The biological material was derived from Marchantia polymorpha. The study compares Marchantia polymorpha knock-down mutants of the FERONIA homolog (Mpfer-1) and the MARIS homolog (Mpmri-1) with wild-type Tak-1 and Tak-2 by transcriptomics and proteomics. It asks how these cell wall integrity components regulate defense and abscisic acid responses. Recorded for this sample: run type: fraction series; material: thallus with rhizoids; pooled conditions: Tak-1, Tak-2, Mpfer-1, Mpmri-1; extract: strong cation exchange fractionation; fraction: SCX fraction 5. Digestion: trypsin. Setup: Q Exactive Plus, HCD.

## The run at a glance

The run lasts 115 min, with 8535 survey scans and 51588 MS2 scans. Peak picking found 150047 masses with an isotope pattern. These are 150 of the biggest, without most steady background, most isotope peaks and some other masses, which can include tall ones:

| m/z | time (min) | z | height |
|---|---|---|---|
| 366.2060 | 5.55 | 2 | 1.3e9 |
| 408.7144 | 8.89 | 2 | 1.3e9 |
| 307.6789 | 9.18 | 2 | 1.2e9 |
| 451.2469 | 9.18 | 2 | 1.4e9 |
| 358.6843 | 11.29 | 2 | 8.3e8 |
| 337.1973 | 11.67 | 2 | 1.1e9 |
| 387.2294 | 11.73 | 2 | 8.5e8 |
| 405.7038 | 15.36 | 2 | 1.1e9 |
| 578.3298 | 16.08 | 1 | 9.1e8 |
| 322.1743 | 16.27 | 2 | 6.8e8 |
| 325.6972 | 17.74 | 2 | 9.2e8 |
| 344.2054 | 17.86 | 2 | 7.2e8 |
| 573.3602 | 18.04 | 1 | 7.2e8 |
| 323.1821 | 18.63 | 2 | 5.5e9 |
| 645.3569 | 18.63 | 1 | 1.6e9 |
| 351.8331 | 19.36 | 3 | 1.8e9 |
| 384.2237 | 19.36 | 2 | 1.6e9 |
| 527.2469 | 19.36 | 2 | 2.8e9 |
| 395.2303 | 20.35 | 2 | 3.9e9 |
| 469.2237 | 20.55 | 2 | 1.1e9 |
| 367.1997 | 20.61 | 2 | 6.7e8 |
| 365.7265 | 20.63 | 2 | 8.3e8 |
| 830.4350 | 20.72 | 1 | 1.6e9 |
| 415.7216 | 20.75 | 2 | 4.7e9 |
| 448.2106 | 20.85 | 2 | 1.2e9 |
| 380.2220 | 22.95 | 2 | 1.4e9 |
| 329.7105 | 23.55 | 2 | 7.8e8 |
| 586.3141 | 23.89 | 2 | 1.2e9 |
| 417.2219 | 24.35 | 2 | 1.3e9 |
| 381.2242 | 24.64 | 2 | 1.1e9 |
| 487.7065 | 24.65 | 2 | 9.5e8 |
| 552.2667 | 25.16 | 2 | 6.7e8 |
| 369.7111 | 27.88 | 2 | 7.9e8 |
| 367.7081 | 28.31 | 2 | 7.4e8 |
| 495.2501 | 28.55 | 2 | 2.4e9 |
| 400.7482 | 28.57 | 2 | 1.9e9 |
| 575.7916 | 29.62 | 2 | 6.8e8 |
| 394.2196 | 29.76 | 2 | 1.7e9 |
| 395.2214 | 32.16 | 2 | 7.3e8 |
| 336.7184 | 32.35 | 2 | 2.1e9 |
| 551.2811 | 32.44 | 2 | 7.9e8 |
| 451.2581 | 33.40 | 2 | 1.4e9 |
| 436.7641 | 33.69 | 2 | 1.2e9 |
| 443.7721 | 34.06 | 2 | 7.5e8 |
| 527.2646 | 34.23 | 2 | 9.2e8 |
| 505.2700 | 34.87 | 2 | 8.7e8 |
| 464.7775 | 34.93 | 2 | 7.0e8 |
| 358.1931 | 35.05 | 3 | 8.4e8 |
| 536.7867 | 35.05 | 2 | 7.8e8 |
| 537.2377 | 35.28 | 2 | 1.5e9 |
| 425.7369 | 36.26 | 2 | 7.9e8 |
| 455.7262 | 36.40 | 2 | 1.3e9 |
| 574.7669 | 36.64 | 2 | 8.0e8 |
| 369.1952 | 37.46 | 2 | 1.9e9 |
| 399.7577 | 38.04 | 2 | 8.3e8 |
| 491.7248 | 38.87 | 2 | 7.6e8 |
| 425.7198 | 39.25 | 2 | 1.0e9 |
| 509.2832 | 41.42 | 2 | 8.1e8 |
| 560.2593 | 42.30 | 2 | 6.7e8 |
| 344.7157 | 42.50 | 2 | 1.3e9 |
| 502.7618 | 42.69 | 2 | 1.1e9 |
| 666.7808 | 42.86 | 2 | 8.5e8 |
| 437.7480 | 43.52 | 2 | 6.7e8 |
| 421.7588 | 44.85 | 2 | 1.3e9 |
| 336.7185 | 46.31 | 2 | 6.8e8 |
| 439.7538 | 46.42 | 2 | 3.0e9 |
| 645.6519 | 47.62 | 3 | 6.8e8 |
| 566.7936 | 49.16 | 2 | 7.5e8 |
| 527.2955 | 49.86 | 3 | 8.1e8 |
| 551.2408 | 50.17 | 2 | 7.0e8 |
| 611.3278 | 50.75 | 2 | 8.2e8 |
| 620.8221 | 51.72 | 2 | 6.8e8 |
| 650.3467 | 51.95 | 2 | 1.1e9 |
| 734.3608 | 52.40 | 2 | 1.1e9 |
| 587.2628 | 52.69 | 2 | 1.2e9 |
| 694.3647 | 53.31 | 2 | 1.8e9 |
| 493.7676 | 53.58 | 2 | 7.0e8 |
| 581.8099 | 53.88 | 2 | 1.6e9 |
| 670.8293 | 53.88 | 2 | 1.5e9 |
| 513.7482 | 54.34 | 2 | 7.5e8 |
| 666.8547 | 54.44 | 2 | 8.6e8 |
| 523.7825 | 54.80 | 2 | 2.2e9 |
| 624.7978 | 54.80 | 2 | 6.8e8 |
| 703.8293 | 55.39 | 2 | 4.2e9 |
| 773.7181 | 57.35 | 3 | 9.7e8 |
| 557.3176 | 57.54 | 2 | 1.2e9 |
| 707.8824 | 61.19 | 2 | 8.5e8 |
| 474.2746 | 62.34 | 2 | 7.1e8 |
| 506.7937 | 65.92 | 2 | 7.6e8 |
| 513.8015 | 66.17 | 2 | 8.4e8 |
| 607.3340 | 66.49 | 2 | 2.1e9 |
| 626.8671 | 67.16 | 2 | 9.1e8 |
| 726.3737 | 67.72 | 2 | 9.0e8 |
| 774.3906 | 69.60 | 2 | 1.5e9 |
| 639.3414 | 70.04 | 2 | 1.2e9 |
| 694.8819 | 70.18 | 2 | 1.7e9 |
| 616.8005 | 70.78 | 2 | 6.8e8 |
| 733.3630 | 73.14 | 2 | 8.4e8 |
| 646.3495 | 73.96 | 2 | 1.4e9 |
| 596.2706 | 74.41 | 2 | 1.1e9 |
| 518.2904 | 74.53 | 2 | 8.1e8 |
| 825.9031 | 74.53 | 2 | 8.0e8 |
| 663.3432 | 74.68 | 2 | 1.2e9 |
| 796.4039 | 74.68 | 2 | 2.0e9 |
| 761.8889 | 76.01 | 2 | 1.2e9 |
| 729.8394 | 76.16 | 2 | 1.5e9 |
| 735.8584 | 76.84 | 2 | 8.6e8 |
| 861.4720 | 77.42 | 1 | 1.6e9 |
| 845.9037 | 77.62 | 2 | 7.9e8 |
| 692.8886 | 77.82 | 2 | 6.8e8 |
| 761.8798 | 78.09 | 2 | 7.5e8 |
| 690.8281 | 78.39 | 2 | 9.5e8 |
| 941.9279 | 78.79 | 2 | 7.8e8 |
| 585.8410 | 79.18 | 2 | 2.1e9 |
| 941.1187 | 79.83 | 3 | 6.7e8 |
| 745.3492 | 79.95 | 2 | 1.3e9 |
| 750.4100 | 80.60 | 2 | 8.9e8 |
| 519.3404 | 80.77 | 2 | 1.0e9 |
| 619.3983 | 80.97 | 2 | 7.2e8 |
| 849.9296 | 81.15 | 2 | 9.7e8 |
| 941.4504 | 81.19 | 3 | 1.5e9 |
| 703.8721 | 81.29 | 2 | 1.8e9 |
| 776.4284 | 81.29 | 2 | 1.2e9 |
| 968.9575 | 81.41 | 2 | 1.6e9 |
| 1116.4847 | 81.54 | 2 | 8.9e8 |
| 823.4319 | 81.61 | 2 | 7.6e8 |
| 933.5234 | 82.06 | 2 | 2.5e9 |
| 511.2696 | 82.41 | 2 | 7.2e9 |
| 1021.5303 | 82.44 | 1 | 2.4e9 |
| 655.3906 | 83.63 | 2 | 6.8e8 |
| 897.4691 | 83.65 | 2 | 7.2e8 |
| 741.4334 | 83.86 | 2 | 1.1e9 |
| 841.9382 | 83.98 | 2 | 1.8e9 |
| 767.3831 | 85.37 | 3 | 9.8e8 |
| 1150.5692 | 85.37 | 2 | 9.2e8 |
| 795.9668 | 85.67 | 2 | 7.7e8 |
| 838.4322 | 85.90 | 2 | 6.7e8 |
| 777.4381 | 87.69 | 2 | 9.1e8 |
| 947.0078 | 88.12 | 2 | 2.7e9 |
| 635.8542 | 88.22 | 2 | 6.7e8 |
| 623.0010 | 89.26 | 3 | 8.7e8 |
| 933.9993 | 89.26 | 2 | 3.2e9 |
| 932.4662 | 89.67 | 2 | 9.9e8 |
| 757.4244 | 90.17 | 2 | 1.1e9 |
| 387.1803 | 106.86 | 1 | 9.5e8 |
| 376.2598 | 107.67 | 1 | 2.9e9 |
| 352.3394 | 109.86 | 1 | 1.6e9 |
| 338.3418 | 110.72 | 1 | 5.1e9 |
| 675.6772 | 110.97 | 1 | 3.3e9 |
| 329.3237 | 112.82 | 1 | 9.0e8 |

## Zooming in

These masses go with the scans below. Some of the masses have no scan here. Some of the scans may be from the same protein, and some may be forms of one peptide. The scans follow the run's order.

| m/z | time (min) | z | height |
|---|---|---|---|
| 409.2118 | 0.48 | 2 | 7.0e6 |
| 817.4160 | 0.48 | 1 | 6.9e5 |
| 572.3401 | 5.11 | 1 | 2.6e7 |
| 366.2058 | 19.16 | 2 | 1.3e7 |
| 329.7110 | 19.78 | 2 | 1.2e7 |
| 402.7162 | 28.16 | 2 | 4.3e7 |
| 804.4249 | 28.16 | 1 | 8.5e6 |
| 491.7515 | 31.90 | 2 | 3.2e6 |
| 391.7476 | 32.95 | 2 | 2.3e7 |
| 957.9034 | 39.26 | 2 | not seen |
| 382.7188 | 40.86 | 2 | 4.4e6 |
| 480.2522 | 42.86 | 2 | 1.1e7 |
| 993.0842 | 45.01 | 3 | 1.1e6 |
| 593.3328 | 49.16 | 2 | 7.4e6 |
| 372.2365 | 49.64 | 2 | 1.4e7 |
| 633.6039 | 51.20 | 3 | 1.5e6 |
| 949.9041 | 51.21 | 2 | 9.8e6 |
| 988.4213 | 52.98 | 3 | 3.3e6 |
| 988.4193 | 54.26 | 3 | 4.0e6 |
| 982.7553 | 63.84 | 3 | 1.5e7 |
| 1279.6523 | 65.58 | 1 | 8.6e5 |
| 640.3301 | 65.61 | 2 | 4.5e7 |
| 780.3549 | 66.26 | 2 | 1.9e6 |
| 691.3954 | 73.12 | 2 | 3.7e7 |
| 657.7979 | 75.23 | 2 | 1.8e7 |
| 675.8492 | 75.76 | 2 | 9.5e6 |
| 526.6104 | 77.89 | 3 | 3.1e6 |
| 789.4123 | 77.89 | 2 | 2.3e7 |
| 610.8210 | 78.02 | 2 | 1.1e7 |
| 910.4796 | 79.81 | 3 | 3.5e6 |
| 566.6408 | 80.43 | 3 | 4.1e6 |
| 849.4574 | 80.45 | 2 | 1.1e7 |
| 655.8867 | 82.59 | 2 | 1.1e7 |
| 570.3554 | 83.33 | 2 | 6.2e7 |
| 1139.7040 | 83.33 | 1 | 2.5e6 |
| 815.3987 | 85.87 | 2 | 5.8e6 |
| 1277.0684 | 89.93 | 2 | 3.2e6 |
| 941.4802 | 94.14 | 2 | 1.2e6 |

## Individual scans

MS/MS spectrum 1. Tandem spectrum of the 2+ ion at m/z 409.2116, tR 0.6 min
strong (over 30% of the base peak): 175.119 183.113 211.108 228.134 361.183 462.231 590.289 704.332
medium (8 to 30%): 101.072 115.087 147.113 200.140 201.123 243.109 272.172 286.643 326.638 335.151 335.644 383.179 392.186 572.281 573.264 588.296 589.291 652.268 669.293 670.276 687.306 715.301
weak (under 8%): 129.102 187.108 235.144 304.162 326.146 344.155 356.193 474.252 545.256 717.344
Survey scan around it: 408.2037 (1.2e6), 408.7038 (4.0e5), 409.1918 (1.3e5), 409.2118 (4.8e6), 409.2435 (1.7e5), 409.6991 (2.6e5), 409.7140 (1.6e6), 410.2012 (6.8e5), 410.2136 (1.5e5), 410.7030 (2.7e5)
Peaks accounted for: 101.072 is immonium Q, 175.119 is y1, 200.140 is a2, 211.108 is b2-NH3, 228.134 is b2, 243.109 is int. NQ, 286.643 is y5-H2O(2+), 304.162 is y2, 344.155 is y3-NH3, 356.193 is b3, 361.183 is y3, 462.231 is y4, 572.281 is y5-H2O, 573.264 is y5-NH3, 590.289 is y5, 687.306 is y6-NH3, 704.332 is y6
First choice: LNQTGER (0.99)
From: Vesicle transport v-SNARE N-terminal domain-containing protein (Mp_1g12970, A0AAF6APK3)

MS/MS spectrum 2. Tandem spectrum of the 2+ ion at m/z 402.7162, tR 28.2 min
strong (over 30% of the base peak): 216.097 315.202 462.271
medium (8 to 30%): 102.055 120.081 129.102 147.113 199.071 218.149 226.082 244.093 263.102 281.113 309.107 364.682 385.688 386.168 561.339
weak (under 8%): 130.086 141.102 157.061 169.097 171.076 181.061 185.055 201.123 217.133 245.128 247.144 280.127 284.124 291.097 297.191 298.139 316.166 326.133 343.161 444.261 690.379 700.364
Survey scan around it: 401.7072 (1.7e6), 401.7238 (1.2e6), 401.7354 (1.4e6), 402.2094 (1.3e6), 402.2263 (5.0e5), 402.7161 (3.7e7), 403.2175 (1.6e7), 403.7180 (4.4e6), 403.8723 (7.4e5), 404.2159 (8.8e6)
Peaks accounted for: 102.055 is immonium E, 120.081 is immonium F, 129.102 is y1-H2O, 130.086 is y1-NH3, 141.102 is int. PA-CO, 147.113 is y1, 169.097 is int. PA, 201.123 is y2-NH3, 216.097 is a2, 217.133 is int. FP-CO, 218.149 is y2, 226.082 is b2-H2O, 244.093 is b2, 245.128 is int. FP, 247.144 is int. VF, 297.191 is y3-H2O, 315.202 is y3, 316.166 is int. FPA, 326.133 is b3-NH3, 343.161 is b3, 444.261 is y4-H2O, 462.271 is y4, 561.339 is y5, 690.379 is y6
First choice: NEVFPAK (0.99)
From: diaminopimelate epimerase (Mp_1g18610, A0AAF6ARM0)

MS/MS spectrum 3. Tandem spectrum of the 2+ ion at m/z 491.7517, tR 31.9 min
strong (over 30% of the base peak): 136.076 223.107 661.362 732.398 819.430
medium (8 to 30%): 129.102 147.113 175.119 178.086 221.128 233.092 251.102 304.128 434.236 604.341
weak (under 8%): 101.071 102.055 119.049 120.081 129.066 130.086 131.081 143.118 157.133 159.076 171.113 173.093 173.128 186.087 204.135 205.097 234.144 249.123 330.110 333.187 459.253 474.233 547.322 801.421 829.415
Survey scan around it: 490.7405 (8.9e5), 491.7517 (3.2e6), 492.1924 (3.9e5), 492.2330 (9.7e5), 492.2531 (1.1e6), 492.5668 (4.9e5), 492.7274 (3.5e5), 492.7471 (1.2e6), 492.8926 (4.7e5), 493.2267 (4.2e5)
Peaks accounted for: 101.071 is int. AG-CO, 129.066 is int. AG, 131.081 is int. SA-CO, 136.076 is immonium Y, 143.118 is int. GL-CO, 159.076 is int. SA, 171.113 is int. GL, 175.119 is y1, 186.087 is int. AGG, 223.107 is a2, 233.092 is b2-H2O, 251.102 is b2, 304.128 is b3-H2O, 333.187 is y3, 434.236 is y4, 547.322 is y5, 604.341 is y6, 661.362 is y7, 732.398 is y8, 801.421 is y9-H2O, 819.430 is y9
First choice: YSAGGLTSAR (0.99)
From: Dolichyl-diphosphooligosaccharide--protein glycosyltransferase subunit 2 (AXG93_3105s1190, A0A176WLM7)

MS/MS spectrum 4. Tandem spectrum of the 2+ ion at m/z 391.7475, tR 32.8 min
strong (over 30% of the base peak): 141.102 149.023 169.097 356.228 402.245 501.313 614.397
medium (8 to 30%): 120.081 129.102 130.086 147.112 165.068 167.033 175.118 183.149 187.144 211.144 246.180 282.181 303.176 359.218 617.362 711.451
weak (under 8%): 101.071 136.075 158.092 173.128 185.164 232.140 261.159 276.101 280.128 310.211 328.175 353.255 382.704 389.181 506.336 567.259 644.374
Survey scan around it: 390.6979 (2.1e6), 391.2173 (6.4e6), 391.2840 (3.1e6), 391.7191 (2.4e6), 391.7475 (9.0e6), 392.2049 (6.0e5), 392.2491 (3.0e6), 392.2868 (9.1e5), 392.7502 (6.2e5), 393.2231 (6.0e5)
Peaks accounted for: 141.102 is a2, 158.092 is y1-NH3, 169.097 is b2, 175.118 is y1, 183.149 is int. PL-CO, 211.144 is int. PL, 232.140 is y2, 282.181 is b3, 303.176 is y3, 310.211 is int. PLV, 356.228 is y7(2+), 402.245 is y4, 501.313 is y5, 614.397 is y6, 711.451 is y7
First choice: APLVVAGR (0.99)
From: diaminopimelate epimerase (Mp_1g18610, A0AAF6ARM0)

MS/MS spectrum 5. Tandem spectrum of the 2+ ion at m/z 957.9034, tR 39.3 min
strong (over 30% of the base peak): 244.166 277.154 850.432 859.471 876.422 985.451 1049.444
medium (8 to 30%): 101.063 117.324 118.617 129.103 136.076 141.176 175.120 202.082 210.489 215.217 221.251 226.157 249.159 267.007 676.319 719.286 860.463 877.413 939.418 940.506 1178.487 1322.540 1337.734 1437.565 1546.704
Peaks accounted for: 136.076 is immonium Y, 175.120 is y1, 249.159 is a2, 277.154 is b2, 676.319 is y6, 719.286 is y13(2+), 985.451 is y9-CH4SO, 1049.444 is y9, 1178.487 is y10, 1322.540 is y12, 1437.565 is y13
First choice: IYNSDGSEPEM(ox)C(cam)GNGIR (0.90)
From: diaminopimelate epimerase (Mp_1g18610, A0AAF6ARM0)

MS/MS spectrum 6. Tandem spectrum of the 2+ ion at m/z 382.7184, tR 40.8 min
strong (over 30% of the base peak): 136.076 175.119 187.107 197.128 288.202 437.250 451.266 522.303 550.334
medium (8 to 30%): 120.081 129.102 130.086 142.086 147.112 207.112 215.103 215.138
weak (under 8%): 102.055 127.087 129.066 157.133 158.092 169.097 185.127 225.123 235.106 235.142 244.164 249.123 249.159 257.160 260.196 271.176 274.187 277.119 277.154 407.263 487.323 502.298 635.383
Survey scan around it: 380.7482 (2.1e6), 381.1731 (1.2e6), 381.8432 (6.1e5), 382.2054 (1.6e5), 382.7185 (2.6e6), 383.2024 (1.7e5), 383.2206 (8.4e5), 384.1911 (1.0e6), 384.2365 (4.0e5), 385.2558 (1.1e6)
Peaks accounted for: 129.102 is y1-H2O, 130.086 is y1-NH3, 136.076 is immonium Y, 147.112 is y1, 235.142 is a2, 260.196 is y2, 502.298 is y5
First choice: YVGANIK (0.65)
From: Dolichyl-diphosphooligosaccharide--protein glycosyltransferase subunit 2 (AXG93_3105s1190, A0A176WLM7), if the peptide is right

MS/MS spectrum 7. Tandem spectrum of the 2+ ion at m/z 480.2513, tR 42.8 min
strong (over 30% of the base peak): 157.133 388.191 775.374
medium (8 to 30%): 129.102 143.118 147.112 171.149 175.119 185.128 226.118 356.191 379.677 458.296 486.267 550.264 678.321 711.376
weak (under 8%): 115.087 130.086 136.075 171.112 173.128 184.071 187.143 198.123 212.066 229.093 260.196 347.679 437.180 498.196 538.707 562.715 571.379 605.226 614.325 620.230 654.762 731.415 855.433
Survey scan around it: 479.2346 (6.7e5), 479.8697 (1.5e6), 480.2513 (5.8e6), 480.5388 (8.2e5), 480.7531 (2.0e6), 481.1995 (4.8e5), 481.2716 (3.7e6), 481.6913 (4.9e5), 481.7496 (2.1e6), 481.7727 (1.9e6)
Peaks accounted for: 129.102 is y1-H2O, 130.086 is y1-NH3, 147.112 is y1, 212.066 is b2-NH3, 229.093 is b2, 260.196 is y2, 458.296 is y4, 571.379 is y5, 731.415 is y6
First choice: NNC(cam)IPTLK (0.90)
From: Uncharacterized protein (AXG93_868s1390, A0A176VLX2)
Likely co-fragmented peptide: ALPQLM(ox)DR, charge 2, m/z 480.25; its peaks: 175.119 is y1, 185.128 is b2, 437.180 is y3, 550.264 is y4, 678.321 is y5, 775.374 is y6

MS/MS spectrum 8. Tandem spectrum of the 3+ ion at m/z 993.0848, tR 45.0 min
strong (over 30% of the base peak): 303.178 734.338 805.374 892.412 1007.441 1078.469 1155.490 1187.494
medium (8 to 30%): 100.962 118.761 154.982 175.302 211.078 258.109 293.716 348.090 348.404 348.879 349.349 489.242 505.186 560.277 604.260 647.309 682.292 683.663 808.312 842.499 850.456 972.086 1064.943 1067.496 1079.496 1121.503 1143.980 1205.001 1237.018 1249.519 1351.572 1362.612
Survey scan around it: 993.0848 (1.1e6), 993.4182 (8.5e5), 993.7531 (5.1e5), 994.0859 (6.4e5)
Peaks accounted for: 258.109 is b3-H2O, 303.178 is y2, 489.242 is y4, 505.186 is b5, 560.277 is y5, 604.260 is b6, 647.309 is y6, 734.338 is y7, 805.374 is y8, 808.312 is y16(2+), 892.412 is y9, 1007.441 is y10, 1064.943 is y20(2+), 1078.469 is y11, 1143.980 is y22(2+), 1155.490 is y23-CH4SO(2+), 1187.494 is y23(2+), 1237.018 is y24(2+), 1249.519 is b12, 1351.572 is y26(2+), 1362.612 is b13
First choice: SSTNDVSASRDELM(ox)EGGM(ox)ADSASSAADQR (0.99)
From: Vesicle transport v-SNARE N-terminal domain-containing protein (Mp_1g12970, A0AAF6APK3)

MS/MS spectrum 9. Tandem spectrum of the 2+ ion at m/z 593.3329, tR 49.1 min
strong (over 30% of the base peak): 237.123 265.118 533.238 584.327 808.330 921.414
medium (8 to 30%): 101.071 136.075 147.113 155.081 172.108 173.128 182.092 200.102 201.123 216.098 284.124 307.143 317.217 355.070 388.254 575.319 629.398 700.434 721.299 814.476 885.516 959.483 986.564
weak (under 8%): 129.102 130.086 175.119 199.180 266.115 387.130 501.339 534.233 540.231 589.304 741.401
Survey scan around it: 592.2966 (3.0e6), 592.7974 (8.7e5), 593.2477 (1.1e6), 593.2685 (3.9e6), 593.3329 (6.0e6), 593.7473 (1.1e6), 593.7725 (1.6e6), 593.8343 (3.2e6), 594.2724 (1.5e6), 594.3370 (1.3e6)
Peaks accounted for: 101.071 is a1, 129.102 is y1-H2O, 130.086 is y1-NH3, 147.113 is y1, 172.108 is a2, 182.092 is b2-H2O, 200.102 is b2, 284.124 is b3-NH3, 317.217 is y3, 388.254 is y4, 501.339 is y5, 584.327 is prec-H2O(2+), 629.398 is y7, 700.434 is y8, 814.476 is y9, 885.516 is y10, 986.564 is y11
First choice: QATANAGALAGLK (0.99)
From: Uncharacterized protein (AXG93_868s1390, A0A176VLX2)

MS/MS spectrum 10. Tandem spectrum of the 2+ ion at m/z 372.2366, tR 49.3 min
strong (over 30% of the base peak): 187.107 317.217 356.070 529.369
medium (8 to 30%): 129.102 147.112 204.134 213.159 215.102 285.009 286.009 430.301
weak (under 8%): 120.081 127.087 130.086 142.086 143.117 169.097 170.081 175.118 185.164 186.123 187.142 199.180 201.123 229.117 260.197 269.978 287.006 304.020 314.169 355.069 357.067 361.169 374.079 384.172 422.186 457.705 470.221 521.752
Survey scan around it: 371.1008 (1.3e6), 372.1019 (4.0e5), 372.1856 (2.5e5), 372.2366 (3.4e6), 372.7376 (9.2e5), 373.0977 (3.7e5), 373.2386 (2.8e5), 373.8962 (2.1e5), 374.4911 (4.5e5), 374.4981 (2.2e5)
Peaks accounted for: 129.102 is y1-H2O, 130.086 is y1-NH3, 147.112 is y1, 185.164 is int. VI-CO, 186.123 is y2-H2O, 187.107 is a2, 204.134 is y2, 213.159 is int. VI, 215.102 is b2, 314.169 is b3, 317.217 is y3, 430.301 is y4, 529.369 is y5
First choice: DVVILGK (0.80)
From: MPN domain-containing protein (AXG93_1817s1060, A0A176VLR1), if the peptide is right

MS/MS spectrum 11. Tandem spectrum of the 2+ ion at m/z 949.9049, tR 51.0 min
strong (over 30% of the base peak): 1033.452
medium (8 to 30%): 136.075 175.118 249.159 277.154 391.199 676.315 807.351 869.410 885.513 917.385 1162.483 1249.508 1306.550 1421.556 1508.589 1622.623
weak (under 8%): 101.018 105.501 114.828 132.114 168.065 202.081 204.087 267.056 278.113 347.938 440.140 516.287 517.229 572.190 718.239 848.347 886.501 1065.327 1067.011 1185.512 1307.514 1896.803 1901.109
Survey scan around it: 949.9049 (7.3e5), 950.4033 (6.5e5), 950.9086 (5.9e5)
Against scan 5, this peptide measures about 16.00 Da lighter. The peaks in common include that scan's b2, y1 and y6. Moved by the same mass: that scan's y9 to 1033.452, y10 to 1162.483, y12 to 1306.550, y13 to 1421.556.
Peaks accounted for: 136.075 is immonium Y, 175.118 is y1, 202.081 is int. NS, 249.159 is a2, 277.154 is b2, 278.113 is int. YN, 391.199 is b3, 516.287 is y5, 517.229 is y9(2+), 676.315 is y6, 807.351 is y7, 848.347 is b8-H2O, 1033.452 is y9, 1162.483 is y10, 1249.508 is y11, 1306.550 is y12, 1421.556 is y13, 1508.589 is y14, 1622.623 is y15
First choice: IYNSDGSEPEMC(cam)GNGIR (0.99)
From: diaminopimelate epimerase (Mp_1g18610, A0AAF6ARM0)

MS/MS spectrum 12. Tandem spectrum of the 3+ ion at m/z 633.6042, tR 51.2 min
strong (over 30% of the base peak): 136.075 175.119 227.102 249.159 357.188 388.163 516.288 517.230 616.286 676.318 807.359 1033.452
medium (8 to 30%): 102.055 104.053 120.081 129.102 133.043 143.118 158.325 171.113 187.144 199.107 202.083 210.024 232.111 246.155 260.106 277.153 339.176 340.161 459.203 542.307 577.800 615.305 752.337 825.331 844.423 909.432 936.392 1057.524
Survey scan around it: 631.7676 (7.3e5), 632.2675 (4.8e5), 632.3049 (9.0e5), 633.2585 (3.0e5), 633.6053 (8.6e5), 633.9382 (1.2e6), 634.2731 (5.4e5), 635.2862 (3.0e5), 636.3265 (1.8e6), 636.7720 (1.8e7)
The same neutral mass as scan 11, at another charge and at about the same time. Shared peaks include scan 11's b2, y1, y5, y6, y7, y9 and y9(2+).
Peaks accounted for: 102.055 is immonium E, 104.053 is immonium M, 133.043 is immonium C(cam), 136.075 is immonium Y, 143.118 is int. GI-CO, 171.113 is int. GI, 175.119 is y1, 199.107 is int. EP-CO, 202.083 is int. NS, 227.102 is int. EP, 249.159 is a2, 277.153 is b2, 516.288 is y5, 517.230 is y9(2+), 676.318 is y6, 807.359 is y7, 936.392 is y8, 1033.452 is y9
First choice: IYNSDGSEPEMC(cam)GNGIR (0.90)
From: diaminopimelate epimerase (Mp_1g18610, A0AAF6ARM0)

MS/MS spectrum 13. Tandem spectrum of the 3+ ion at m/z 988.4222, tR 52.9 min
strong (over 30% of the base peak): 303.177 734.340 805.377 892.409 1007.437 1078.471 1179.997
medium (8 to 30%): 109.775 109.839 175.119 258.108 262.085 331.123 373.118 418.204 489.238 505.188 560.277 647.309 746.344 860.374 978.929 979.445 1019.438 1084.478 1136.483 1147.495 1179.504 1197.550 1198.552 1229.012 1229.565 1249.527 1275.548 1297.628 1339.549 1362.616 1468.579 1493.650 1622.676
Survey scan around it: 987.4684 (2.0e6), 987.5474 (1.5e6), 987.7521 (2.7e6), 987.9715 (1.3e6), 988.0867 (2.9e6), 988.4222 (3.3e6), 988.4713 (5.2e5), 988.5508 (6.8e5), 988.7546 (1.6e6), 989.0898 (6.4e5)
Peaks accounted for: 175.119 is y1, 258.108 is b3-H2O, 262.085 is int. GGM(ox), 303.177 is y2, 331.123 is int. TND, 418.204 is y3, 489.238 is y4, 505.188 is b5, 560.277 is y5, 647.309 is y6, 734.340 is y7, 805.377 is y8, 892.409 is y9, 1007.437 is y10, 1078.471 is y11, 1147.495 is y23-CH4SO(2+), 1179.504 is y23(2+), 1179.997 is y23(2+)+i, 1249.527 is b12, 1275.548 is y14-CH4SO, 1339.549 is y14, 1362.616 is b13, 1493.650 is b14
First choice: SSTNDVSASRDELMEGGM(ox)ADSASSAADQR isolated at M+2 (0.99)
From: Vesicle transport v-SNARE N-terminal domain-containing protein (Mp_1g12970, A0AAF6APK3)

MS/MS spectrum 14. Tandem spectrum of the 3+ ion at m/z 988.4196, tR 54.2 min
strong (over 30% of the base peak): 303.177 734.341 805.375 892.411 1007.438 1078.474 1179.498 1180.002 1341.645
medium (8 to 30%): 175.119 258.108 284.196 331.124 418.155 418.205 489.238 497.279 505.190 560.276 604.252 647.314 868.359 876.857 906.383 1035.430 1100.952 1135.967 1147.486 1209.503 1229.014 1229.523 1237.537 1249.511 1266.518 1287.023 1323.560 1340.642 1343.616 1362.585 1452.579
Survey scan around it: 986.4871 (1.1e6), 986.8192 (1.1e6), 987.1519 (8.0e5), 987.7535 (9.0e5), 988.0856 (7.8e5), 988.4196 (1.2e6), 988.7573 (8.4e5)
Peaks accounted for: 175.119 is y1, 258.108 is b3-H2O, 303.177 is y2, 331.124 is int. TND, 418.155 is int. STND, 418.205 is y3, 489.238 is y4, 505.190 is b5, 560.276 is y5, 604.252 is b6, 647.314 is y6, 734.341 is y7, 805.375 is y8, 868.359 is b17-NH3(2+), 876.857 is b17(2+), 892.411 is y9, 1007.438 is y10, 1035.430 is b20(2+), 1078.474 is y11, 1135.967 is y22(2+), 1179.498 is y23(2+), 1180.002 is y23(2+)+i, 1209.503 is y12, 1229.014 is y24(2+), 1229.523 is y24(2+)+i, 1249.511 is b12, 1266.518 is y13, 1323.560 is y14, 1452.579 is y15
First choice: SSTNDVSASRDELM(ox)EGGMADSASSAADQR isolated at M+2 (0.99)
From: Vesicle transport v-SNARE N-terminal domain-containing protein (Mp_1g12970, A0AAF6APK3)

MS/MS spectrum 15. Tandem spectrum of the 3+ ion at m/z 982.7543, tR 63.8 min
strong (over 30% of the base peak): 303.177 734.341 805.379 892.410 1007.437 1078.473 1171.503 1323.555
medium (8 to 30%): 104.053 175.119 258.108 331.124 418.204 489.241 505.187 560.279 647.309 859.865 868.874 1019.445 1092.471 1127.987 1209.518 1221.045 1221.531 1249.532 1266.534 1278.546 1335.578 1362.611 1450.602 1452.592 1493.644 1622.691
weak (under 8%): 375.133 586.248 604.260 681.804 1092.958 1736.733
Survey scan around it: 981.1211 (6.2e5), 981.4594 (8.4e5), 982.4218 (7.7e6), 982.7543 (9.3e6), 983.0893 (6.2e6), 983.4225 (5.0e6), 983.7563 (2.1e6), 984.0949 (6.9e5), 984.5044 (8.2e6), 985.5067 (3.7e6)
Peaks accounted for: 104.053 is immonium M, 175.119 is y1, 258.108 is b3-H2O, 303.177 is y2, 331.124 is int. TND, 375.133 is int. MEGG, 418.204 is y3, 489.241 is y4, 505.187 is b5, 560.279 is y5, 586.248 is b6-H2O, 604.260 is b6, 647.309 is y6, 681.804 is b13(2+), 734.341 is y7, 805.379 is y8, 859.865 is b17-H2O(2+), 868.874 is b17(2+), 892.410 is y9, 1007.437 is y10, 1078.473 is y11, 1092.471 is y21(2+), 1127.987 is y22(2+), 1171.503 is y23(2+), 1209.518 is y12, 1221.045 is y24(2+), 1221.531 is a12, 1249.532 is b12, 1266.534 is y13, 1278.546 is y25(2+), 1323.555 is y14, 1335.578 is y26(2+), 1362.611 is b13, 1452.592 is y15, 1493.644 is b14, 1622.691 is b15, 1736.733 is b17
First choice: SSTNDVSASRDELMEGGMADSASSAADQR isolated at M+1 (0.99)
From: Vesicle transport v-SNARE N-terminal domain-containing protein (Mp_1g12970, A0AAF6APK3)

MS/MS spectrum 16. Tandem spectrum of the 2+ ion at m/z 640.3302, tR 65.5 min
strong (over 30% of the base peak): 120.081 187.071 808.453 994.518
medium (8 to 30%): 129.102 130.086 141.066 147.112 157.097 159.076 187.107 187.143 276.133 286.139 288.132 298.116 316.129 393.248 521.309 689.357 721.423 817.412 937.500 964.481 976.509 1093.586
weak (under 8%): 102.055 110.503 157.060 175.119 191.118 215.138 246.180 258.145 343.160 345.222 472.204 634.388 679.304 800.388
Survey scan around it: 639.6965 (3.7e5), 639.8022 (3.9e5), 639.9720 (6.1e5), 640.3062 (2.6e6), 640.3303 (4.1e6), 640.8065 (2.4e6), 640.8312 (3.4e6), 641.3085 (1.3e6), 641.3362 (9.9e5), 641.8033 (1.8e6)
Peaks accounted for: 102.055 is immonium E, 120.081 is immonium F, 129.102 is y1-H2O, 130.086 is y1-NH3, 147.112 is y1, 157.097 is int. VG, 159.076 is a2, 187.071 is b2, 246.180 is y2, 258.145 is a3, 276.133 is int. QF, 286.139 is b3, 343.160 is b4, 393.248 is y3, 472.204 is b5, 521.309 is y4, 634.388 is y5, 721.423 is y6, 808.453 is y7, 937.500 is y8, 976.509 is y9-H2O, 994.518 is y9, 1093.586 is y10
First choice: ADVGESSLQFVK (0.99)
From: diaminopimelate epimerase (Mp_1g18610, A0AAF6ARM0)

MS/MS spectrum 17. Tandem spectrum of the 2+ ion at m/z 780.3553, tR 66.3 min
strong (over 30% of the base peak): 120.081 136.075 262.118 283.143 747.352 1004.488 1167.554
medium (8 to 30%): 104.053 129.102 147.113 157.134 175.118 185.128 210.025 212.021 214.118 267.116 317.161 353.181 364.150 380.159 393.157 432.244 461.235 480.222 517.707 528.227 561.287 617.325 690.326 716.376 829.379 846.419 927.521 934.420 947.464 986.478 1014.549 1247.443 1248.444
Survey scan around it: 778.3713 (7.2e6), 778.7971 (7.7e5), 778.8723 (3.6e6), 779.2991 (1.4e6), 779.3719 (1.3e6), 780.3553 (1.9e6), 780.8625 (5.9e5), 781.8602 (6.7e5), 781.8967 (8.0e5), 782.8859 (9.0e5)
Peaks accounted for: 104.053 is immonium M, 120.081 is immonium F, 129.102 is y1-H2O, 136.075 is immonium Y, 147.113 is y1, 262.118 is b3, 393.157 is b4, 432.244 is y4, 561.287 is y5, 690.326 is y6, 747.352 is y7, 846.419 is y8, 947.464 is y9, 986.478 is y10-H2O, 1004.488 is y10, 1167.554 is y11
First choice: GGFMYGTVGEEGEVK (0.99)
From: MPN domain-containing protein (AXG93_1817s1060, A0A176VLR1)

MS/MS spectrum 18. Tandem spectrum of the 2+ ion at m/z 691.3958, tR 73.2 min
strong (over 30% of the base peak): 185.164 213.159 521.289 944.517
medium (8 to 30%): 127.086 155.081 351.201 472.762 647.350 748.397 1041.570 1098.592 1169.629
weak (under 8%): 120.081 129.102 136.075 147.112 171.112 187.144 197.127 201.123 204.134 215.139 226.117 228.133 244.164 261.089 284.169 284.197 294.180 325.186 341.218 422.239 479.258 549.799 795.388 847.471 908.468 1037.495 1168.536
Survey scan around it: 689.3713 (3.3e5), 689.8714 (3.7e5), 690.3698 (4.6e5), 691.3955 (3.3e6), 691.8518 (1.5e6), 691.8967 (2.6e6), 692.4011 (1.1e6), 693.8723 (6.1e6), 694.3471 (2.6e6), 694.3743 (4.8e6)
Peaks accounted for: 120.081 is immonium F, 127.086 is int. GP-CO, 129.102 is y1-H2O, 147.112 is y1, 155.081 is int. GP, 185.164 is a2, 197.127 is int. PV, 201.123 is int. VT, 204.134 is y2, 213.159 is b2, 226.117 is int. AGP, 284.197 is b3, 294.180 is int. PPV, 341.218 is b4, 351.201 is y3, 422.239 is y4, 472.762 is y10(2+), 479.258 is y5, 521.289 is y11(2+), 549.799 is y12(2+), 647.350 is y7, 748.397 is y8, 847.471 is y9, 944.517 is y10, 1041.570 is y11, 1098.592 is y12, 1169.629 is y13
First choice: VIAGPPVTPAGAFGK (0.99)
From: MPN domain-containing protein (AXG93_1817s1060, A0A176VLR1)

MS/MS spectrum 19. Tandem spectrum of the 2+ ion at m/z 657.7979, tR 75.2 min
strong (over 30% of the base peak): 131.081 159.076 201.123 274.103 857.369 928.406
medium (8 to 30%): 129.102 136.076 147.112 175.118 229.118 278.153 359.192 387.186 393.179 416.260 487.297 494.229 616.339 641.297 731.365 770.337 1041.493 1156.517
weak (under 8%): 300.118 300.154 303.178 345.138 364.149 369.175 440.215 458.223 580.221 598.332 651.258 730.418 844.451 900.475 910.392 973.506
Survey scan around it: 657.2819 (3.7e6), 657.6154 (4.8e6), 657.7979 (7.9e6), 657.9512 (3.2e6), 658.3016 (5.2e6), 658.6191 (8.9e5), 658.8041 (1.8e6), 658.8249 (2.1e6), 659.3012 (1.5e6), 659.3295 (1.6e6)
Peaks accounted for: 129.102 is y1-H2O, 131.081 is a2, 147.112 is y1, 159.076 is b2, 201.123 is int. DL-CO, 229.118 is int. DL, 274.103 is b3, 278.153 is y2, 300.154 is int. ADL, 359.192 is a4, 364.149 is int. SEF, 369.175 is b4-H2O, 387.186 is b4, 393.179 is y3, 440.215 is b5-H2O, 458.223 is b5, 494.229 is y4, 641.297 is y5, 770.337 is y6, 857.369 is y7, 910.392 is y8-H2O, 928.406 is y8, 1041.493 is y9, 1156.517 is y10
First choice: SADLASEFTDMK (0.99)
From: MPN domain-containing protein (AXG93_1817s1060, A0A176VLR1)

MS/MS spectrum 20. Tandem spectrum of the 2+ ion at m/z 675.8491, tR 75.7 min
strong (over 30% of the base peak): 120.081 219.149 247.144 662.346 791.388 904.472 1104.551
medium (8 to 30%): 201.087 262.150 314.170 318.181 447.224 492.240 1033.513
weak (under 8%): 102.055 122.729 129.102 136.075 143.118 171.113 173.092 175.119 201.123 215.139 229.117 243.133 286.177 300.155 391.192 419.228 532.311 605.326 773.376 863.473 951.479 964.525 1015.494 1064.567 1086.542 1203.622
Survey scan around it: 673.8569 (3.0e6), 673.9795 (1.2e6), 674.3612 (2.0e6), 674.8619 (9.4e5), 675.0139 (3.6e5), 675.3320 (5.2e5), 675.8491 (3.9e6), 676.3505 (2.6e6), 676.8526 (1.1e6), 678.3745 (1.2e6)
Peaks accounted for: 102.055 is immonium E, 120.081 is immonium F, 143.118 is int. VA-CO, 171.113 is int. VA, 173.092 is int. AE-CO, 175.119 is y1, 201.087 is int. AE, 215.139 is int. IT, 219.149 is a2, 243.133 is int. EL, 247.144 is b2, 262.150 is y2, 300.155 is int. VAE, 314.170 is int. AEL, 318.181 is b3, 391.192 is y3, 419.228 is a4, 447.224 is b4, 492.240 is y4, 605.326 is y5, 662.346 is y6, 773.376 is y7-H2O, 791.388 is y7, 904.472 is y8, 1015.494 is y9-H2O, 1033.513 is y9, 1086.542 is y10-H2O, 1104.551 is y10, 1203.622 is y11
First choice: FVAELEGITESR (0.99)
From: diaminopimelate epimerase (Mp_1g18610, A0AAF6ARM0)

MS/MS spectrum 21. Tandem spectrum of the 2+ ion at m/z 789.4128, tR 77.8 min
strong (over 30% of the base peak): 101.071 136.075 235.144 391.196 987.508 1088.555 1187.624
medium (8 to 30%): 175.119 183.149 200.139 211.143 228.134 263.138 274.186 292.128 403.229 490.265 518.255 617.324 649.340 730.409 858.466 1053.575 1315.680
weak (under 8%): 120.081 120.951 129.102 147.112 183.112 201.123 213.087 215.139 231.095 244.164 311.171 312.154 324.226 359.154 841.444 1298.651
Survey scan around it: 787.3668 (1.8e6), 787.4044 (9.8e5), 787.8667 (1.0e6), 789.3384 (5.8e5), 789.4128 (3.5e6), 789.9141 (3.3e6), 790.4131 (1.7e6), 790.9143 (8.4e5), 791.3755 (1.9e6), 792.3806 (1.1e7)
Peaks accounted for: 101.071 is immonium Q, 136.075 is immonium Y, 175.119 is y1, 183.112 is int. VT-H2O, 200.139 is int. QV-CO, 201.123 is int. VT, 213.087 is int. TE-H2O, 228.134 is int. QV, 231.095 is int. TE, 235.144 is a2, 263.138 is b2, 274.186 is y2, 292.128 is int. YQ, 359.154 is int. TEQ, 391.196 is b3, 403.229 is y3, 490.265 is b4, 518.255 is y4, 617.324 is y5, 649.340 is y11-H2O(2+), 730.409 is y6, 841.444 is y7-NH3, 858.466 is y7, 987.508 is y8, 1088.555 is y9, 1187.624 is y10, 1298.651 is y11-NH3, 1315.680 is y11
First choice: VYQVTEQLVDEVR (0.99)
From: CRAL-TRIO domain-containing protein (Mp_4g01620, A0AAF6B585)

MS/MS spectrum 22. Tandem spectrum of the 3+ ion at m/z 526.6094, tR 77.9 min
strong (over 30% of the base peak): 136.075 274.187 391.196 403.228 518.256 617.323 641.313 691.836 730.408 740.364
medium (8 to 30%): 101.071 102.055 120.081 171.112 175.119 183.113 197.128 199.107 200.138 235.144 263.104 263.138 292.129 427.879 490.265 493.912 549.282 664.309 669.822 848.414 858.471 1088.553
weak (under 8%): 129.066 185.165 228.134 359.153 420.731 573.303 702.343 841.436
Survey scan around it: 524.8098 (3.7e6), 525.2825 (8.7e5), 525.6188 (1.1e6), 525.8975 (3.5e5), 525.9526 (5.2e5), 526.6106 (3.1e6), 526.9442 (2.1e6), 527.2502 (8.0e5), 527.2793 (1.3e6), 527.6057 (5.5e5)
The same neutral mass as scan 21, at another charge and at about the same time. The peaks in common include scan 21's y1, y2, y3, y4, y5, y6, y7 and y9.
Peaks accounted for: 101.071 is immonium Q, 102.055 is immonium E, 136.075 is immonium Y, 175.119 is y1, 200.138 is int. QV-CO, 228.134 is int. QV, 235.144 is a2, 263.138 is b2, 274.187 is y2, 292.129 is int. YQ, 359.153 is int. TEQ, 391.196 is b3, 403.228 is y3, 420.731 is y7-H2O(2+), 490.265 is b4, 518.256 is y4, 573.303 is b5-H2O, 617.323 is y5, 702.343 is b6-H2O, 730.408 is y6, 841.436 is y7-NH3, 848.414 is b7, 858.471 is y7, 1088.553 is y9
First choice: VYQVTEQLVDEVR (0.99)
From: CRAL-TRIO domain-containing protein (Mp_4g01620, A0AAF6B585)

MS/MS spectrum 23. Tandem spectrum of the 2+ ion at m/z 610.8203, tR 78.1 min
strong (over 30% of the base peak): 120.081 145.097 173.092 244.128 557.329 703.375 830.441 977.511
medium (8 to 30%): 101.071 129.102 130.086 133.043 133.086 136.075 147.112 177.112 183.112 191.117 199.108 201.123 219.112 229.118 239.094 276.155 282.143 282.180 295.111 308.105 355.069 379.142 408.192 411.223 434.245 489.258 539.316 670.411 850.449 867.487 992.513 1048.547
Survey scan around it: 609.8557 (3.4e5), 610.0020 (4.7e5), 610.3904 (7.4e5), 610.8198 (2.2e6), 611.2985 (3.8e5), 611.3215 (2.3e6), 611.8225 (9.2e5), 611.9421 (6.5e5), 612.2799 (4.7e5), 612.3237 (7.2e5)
Peaks accounted for: 120.081 is immonium F, 129.102 is y1-H2O, 130.086 is y1-NH3, 133.043 is immonium C(cam), 145.097 is a2, 147.112 is y1, 173.092 is b2, 191.117 is int. AF-CO, 219.112 is int. AF, 244.128 is b3, 276.155 is y2, 282.180 is int. IPA, 308.105 is int. FC(cam), 379.142 is int. AFC(cam), 411.223 is int. PAIE, 489.258 is y8(2+), 539.316 is y5-H2O, 557.329 is y5, 670.411 is y6, 830.441 is y7, 977.511 is y8, 1048.547 is y9
First choice: TAAFC(cam)IPAIEK (0.99)
From: RNA helicase (Mp_7g14570, A0AAF6BZL1)

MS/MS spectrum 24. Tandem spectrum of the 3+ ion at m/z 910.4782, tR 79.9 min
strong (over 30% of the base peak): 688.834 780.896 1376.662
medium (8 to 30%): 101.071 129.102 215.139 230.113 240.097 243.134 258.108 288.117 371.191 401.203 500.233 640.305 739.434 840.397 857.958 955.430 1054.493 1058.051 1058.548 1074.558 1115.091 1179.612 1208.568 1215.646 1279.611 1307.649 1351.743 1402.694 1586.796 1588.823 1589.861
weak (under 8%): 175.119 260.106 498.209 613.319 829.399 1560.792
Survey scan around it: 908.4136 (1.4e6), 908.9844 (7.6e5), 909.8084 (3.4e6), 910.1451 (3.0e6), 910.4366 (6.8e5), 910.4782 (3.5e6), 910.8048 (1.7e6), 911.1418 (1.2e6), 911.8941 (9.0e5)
Peaks accounted for: 101.071 is immonium Q, 175.119 is y1, 215.139 is a2, 230.113 is int. QT, 240.097 is int. EQ-H2O, 243.134 is b2, 258.108 is int. EQ, 288.117 is int. GTE, 371.191 is b3, 401.203 is int. ELGT, 498.209 is y3, 500.233 is b4, 613.319 is b5, 640.305 is y10(2+), 688.834 is y11(2+), 840.397 is y6, 857.958 is y14(2+), 955.430 is y7, 1054.493 is y8, 1058.051 is y18(2+), 1058.548 is y18(2+)+i, 1279.611 is y10, 1307.649 is y22(2+), 1351.743 is b12, 1376.662 is y11, 1586.796 is y13
First choice: IEQELGTEIKPIPPQVDQTIYC(cam)R isolated at M+2 (0.99)
From: RNA helicase (Mp_7g14570, A0AAF6BZL1)

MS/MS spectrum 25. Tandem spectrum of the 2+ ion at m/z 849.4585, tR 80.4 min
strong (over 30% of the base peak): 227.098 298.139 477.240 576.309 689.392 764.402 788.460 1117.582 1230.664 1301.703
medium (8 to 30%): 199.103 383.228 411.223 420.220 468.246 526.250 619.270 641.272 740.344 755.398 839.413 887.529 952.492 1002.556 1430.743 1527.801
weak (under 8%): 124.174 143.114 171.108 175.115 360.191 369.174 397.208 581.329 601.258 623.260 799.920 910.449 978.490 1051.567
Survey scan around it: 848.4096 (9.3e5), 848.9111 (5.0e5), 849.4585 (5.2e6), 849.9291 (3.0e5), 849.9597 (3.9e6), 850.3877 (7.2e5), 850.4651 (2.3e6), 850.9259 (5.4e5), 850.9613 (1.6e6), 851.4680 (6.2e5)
Peaks accounted for: 298.139 is int. APE, 369.174 is int. APEA, 397.208 is b4, 411.223 is int. PEAI, 420.220 is y4, 468.246 is b5, 477.240 is y5, 526.250 is int. PEAID, 576.309 is y6, 581.329 is b6, 641.272 is int. PEAIDD, 689.392 is y7, 755.398 is y15-H2O(2+), 764.402 is y15(2+), 788.460 is y8, 799.920 is y16(2+), 887.529 is y9, 910.449 is b9, 1002.556 is y10, 1117.582 is y11, 1230.664 is y12, 1301.703 is y13, 1430.743 is y14, 1527.801 is y15
First choice: VAPEAIDDVVLVGGSTR (0.99)
From: Uncharacterized protein (AXG93_868s1390, A0A176VLX2)

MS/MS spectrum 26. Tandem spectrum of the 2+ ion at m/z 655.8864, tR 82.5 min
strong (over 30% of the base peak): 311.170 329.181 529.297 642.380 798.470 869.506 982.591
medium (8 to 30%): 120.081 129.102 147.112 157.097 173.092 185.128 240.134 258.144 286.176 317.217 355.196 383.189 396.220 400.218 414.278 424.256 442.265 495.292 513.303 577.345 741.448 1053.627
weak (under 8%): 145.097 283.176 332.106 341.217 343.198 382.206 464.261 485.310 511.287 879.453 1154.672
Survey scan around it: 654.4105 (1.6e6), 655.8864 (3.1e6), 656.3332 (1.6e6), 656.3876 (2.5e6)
Peaks accounted for: 129.102 is a2, 145.097 is int. TA-CO, 147.112 is y1, 157.097 is b2, 173.092 is int. TA, 185.128 is int. AL, 240.134 is b3-H2O, 258.144 is b3, 286.176 is int. TAL, 311.170 is b4-H2O, 317.217 is y3, 329.181 is b4, 341.217 is int. LAGV, 383.189 is int. LPDG, 424.256 is b5-H2O, 442.265 is b5, 485.310 is a6, 495.292 is b6-H2O, 511.287 is y5-H2O, 513.303 is b6, 529.297 is y5, 642.380 is y6, 741.448 is y7, 798.470 is y8, 869.506 is y9, 982.591 is y10, 1053.627 is y11, 1154.672 is y12
First choice: GVTALAGVLPDGIK (0.99)
From: Dolichyl-diphosphooligosaccharide--protein glycosyltransferase subunit 2 (AXG93_3105s1190, A0A176WLM7)

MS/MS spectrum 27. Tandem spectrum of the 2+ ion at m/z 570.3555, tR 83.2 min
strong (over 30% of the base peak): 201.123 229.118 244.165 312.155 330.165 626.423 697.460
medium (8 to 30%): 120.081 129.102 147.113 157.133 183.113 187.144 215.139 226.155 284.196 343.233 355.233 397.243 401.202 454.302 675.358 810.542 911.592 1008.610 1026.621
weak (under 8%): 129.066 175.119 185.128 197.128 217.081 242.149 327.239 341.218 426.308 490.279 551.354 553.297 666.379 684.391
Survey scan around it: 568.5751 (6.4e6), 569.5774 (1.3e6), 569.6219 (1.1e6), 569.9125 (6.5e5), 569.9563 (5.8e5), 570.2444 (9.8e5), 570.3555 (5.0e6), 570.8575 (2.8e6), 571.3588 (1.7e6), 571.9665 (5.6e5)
Peaks accounted for: 129.066 is int. AG, 129.102 is y1-H2O, 147.113 is y1, 157.133 is int. LA-CO, 185.128 is int. LA, 187.144 is int. TL-CO, 197.128 is int. VP, 201.123 is a2, 215.139 is int. TL, 217.081 is int. DT, 226.155 is y2-H2O, 229.118 is b2, 242.149 is int. LAG, 244.165 is y2, 284.196 is int. GLI, 312.155 is b3-H2O, 330.165 is b3, 343.233 is y3, 355.233 is int. LAGL, 401.202 is int. DTLA, 553.297 is b6-H2O, 626.423 is y6, 666.379 is b7-H2O, 684.391 is b7, 697.460 is y7, 810.542 is y8, 911.592 is y9, 1008.610 is y10-H2O, 1026.621 is y10
First choice: IDTLAGLIVPK (0.99)
From: diaminopimelate epimerase (Mp_1g18610, A0AAF6ARM0)

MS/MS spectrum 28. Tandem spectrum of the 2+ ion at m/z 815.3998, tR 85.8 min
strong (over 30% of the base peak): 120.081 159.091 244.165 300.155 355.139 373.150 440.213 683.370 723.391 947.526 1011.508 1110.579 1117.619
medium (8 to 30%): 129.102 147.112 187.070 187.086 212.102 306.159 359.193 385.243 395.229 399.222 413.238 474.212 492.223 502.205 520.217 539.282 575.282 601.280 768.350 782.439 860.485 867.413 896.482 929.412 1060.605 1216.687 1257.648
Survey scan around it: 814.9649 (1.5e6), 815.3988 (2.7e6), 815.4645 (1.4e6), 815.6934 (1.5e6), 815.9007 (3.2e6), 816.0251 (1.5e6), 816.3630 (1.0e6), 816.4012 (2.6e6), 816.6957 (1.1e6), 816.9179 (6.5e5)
Peaks accounted for: 120.081 is immonium F, 129.102 is y1-H2O, 147.112 is y1, 159.091 is immonium W, 187.070 is b2, 212.102 is int. PN, 244.165 is y2, 355.139 is b3-H2O, 359.193 is y3, 373.150 is b3, 440.213 is int. PNLD, 492.223 is a4, 502.205 is b4-H2O, 520.217 is b4, 601.280 is b5-H2O, 683.370 is y6, 782.439 is y7, 896.482 is y8, 929.412 is b8-H2O, 1011.508 is y9, 1110.579 is y10, 1257.648 is y11
First choice: EGWFVDNVPNLDPK (0.99)
From: MPN domain-containing protein (AXG93_1817s1060, A0A176VLR1)
Likely co-fragmented peptide: EGLLVGISSGAATAAAIK, charge 2, m/z 814.97; its peaks: 300.155 is b3, 413.238 is b4, 860.485 is y10, 1117.619 is y13, 1216.687 is y14

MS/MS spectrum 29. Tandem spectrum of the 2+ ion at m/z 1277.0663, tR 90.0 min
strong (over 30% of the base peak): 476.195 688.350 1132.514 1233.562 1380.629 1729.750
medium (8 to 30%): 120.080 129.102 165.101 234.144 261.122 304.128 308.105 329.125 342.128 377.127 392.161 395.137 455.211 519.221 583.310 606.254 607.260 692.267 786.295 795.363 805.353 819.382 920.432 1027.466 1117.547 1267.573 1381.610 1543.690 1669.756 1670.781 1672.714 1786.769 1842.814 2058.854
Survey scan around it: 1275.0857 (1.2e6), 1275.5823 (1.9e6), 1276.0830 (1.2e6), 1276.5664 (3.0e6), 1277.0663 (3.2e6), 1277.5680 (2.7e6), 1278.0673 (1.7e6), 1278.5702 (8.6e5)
Peaks accounted for: 120.080 is immonium F, 234.144 is y2, 308.105 is b2, 342.128 is int. PED, 377.127 is b3-H2O, 395.137 is b3, 455.211 is int. PEDL, 476.195 is b4-H2O, 583.310 is int. PEDLK, 688.350 is y6, 692.267 is b6-H2O, 805.353 is b7-H2O, 819.382 is y7, 920.432 is y8, 1132.514 is y10, 1233.562 is y11, 1380.629 is y12, 1543.690 is y13, 1672.714 is y14, 1729.750 is y15
First choice: FC(cam)SVSEIGEYFTPDTMPEDLKS isolated at M+1 (0.99)
From: CRAL-TRIO domain-containing protein (Mp_4g01620, A0AAF6B585)

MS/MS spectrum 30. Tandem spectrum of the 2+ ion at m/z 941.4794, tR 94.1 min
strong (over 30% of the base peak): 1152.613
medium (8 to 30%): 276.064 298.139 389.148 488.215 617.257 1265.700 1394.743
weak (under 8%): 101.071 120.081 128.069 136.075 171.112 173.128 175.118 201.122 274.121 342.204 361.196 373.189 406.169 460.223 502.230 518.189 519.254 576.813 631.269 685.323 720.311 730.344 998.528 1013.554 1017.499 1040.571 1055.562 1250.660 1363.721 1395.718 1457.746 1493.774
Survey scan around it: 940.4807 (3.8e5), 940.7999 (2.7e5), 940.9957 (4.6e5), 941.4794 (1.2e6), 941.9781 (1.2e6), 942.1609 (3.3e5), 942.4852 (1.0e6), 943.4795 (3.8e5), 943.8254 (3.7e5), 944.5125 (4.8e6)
Peaks accounted for: 101.071 is immonium Q, 175.118 is y1, 274.121 is int. C(cam)L, 276.064 is b2, 342.204 is int. LVE, 361.196 is y2, 373.189 is int. C(cam)LV, 389.148 is b3, 460.223 is a4, 488.215 is b4, 502.230 is int. C(cam)LVE, 576.813 is y10(2+), 617.257 is b5, 730.344 is b6, 998.528 is y8, 1055.562 is y9, 1152.613 is y10, 1265.700 is y11, 1394.743 is y12
First choice: DC(cam)LVELPGGPLQIEWR (0.99)
From: diaminopimelate epimerase (Mp_1g18610, A0AAF6ARM0)

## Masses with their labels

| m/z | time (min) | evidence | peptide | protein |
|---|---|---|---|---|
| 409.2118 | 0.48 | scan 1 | LNQTGER | Vesicle transport v-SNARE N-terminal domain-containing protein (A0AAF6APK3) |
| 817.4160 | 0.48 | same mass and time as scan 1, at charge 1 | LNQTGER | Vesicle transport v-SNARE N-terminal domain-containing protein (A0AAF6APK3) |
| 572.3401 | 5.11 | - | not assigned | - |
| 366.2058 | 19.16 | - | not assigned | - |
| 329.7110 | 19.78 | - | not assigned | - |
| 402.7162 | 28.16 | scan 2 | NEVFPAK | diaminopimelate epimerase (A0AAF6ARM0) |
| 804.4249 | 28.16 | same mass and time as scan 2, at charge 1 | NEVFPAK | diaminopimelate epimerase (A0AAF6ARM0) |
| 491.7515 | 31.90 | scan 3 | YSAGGLTSAR | Dolichyl-diphosphooligosaccharide--protein glycosyltransferase subunit 2 (A0A176WLM7) |
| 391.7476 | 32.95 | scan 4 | APLVVAGR | diaminopimelate epimerase (A0AAF6ARM0) |
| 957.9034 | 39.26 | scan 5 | IYNSDGSEPEM(ox)C(cam)GNGIR | diaminopimelate epimerase (A0AAF6ARM0) |
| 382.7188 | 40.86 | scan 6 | YVGANIK (uncertain) | Dolichyl-diphosphooligosaccharide--protein glycosyltransferase subunit 2 (A0A176WLM7), if the peptide is right |
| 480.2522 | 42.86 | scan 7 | NNC(cam)IPTLK | Uncharacterized protein (A0A176VLX2) |
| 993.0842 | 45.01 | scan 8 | SSTNDVSASRDELM(ox)EGGM(ox)ADSASSAADQR | Vesicle transport v-SNARE N-terminal domain-containing protein (A0AAF6APK3) |
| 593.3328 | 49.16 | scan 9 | QATANAGALAGLK | Uncharacterized protein (A0A176VLX2) |
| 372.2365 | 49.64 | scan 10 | DVVILGK (uncertain) | MPN domain-containing protein (A0A176VLR1), if the peptide is right |
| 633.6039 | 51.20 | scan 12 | IYNSDGSEPEMC(cam)GNGIR | diaminopimelate epimerase (A0AAF6ARM0) |
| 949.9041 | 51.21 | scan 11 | IYNSDGSEPEMC(cam)GNGIR | diaminopimelate epimerase (A0AAF6ARM0) |
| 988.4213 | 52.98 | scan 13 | SSTNDVSASRDELMEGGM(ox)ADSASSAADQR isolated at M+2 | Vesicle transport v-SNARE N-terminal domain-containing protein (A0AAF6APK3) |
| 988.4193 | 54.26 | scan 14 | SSTNDVSASRDELM(ox)EGGMADSASSAADQR isolated at M+2 | Vesicle transport v-SNARE N-terminal domain-containing protein (A0AAF6APK3) |
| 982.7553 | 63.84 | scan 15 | SSTNDVSASRDELMEGGMADSASSAADQR isolated at M+1 | Vesicle transport v-SNARE N-terminal domain-containing protein (A0AAF6APK3) |
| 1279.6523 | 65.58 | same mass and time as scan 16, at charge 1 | ADVGESSLQFVK | diaminopimelate epimerase (A0AAF6ARM0) |
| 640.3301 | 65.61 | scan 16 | ADVGESSLQFVK | diaminopimelate epimerase (A0AAF6ARM0) |
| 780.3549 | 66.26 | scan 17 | GGFMYGTVGEEGEVK | MPN domain-containing protein (A0A176VLR1) |
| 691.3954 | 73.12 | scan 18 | VIAGPPVTPAGAFGK | MPN domain-containing protein (A0A176VLR1) |
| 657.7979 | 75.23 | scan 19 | SADLASEFTDMK | MPN domain-containing protein (A0A176VLR1) |
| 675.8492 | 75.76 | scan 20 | FVAELEGITESR | diaminopimelate epimerase (A0AAF6ARM0) |
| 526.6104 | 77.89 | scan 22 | VYQVTEQLVDEVR | CRAL-TRIO domain-containing protein (A0AAF6B585) |
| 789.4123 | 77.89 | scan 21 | VYQVTEQLVDEVR | CRAL-TRIO domain-containing protein (A0AAF6B585) |
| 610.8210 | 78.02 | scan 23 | TAAFC(cam)IPAIEK | RNA helicase (A0AAF6BZL1) |
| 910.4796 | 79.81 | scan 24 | IEQELGTEIKPIPPQVDQTIYC(cam)R isolated at M+2 | RNA helicase (A0AAF6BZL1) |
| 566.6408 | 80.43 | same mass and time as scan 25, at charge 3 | VAPEAIDDVVLVGGSTR | Uncharacterized protein (A0A176VLX2) |
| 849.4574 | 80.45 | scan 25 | VAPEAIDDVVLVGGSTR | Uncharacterized protein (A0A176VLX2) |
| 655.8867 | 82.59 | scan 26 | GVTALAGVLPDGIK | Dolichyl-diphosphooligosaccharide--protein glycosyltransferase subunit 2 (A0A176WLM7) |
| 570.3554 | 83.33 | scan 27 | IDTLAGLIVPK | diaminopimelate epimerase (A0AAF6ARM0) |
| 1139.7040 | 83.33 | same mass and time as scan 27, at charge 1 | IDTLAGLIVPK | diaminopimelate epimerase (A0AAF6ARM0) |
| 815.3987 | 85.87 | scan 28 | EGWFVDNVPNLDPK | MPN domain-containing protein (A0A176VLR1) |
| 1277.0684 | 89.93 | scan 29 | FC(cam)SVSEIGEYFTPDTMPEDLKS isolated at M+1 | CRAL-TRIO domain-containing protein (A0AAF6B585) |
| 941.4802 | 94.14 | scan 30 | DC(cam)LVELPGGPLQIEWR | diaminopimelate epimerase (A0AAF6ARM0) |

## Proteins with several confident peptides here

- Scans 1, 8, 13, 14 and 15: 2 peptides of Vesicle transport v-SNARE N-terminal domain-containing protein (Mp_1g12970, A0AAF6APK3). These scans cover residues 91-119 and 129-135 of its 223 residues.
- Scans 2, 4, 5, 11, 12, 16, 20, 27 and 30: 7 peptides of diaminopimelate epimerase (Mp_1g18610, A0AAF6ARM0). These scans cover residues 88-99, 156-172, 177-188, 192-202, 238-245, 284-290 and 339-354 of its 376 residues.
- Scans 3 and 26: 2 peptides of Dolichyl-diphosphooligosaccharide--protein glycosyltransferase subunit 2 (AXG93_3105s1190, A0A176WLM7). These scans cover residues 260-273 and 411-420 of its 695 residues. Scan 6 may belong here too.
- Scans 7, 9 and 25: 3 peptides of Uncharacterized protein (AXG93_868s1390, A0A176VLX2). These scans cover residues 223-235, 397-413 and 488-495 of its 626 residues.
- Scans 17, 18, 19 and 28: 4 peptides of MPN domain-containing protein (AXG93_1817s1060, A0A176VLR1). These scans cover residues 53-64, 90-104, 154-168 and 279-292 of its 409 residues. Scan 10 may belong here too.
- Scans 21, 22 and 29: 2 peptides of CRAL-TRIO domain-containing protein (Mp_4g01620, A0AAF6B585). These scans cover residues 75-87 and 276-297 of its 297 residues.
- Scans 23 and 24: 2 peptides of RNA helicase (Mp_7g14570, A0AAF6BZL1). These scans cover residues 192-202 and 493-515 of its 515 residues.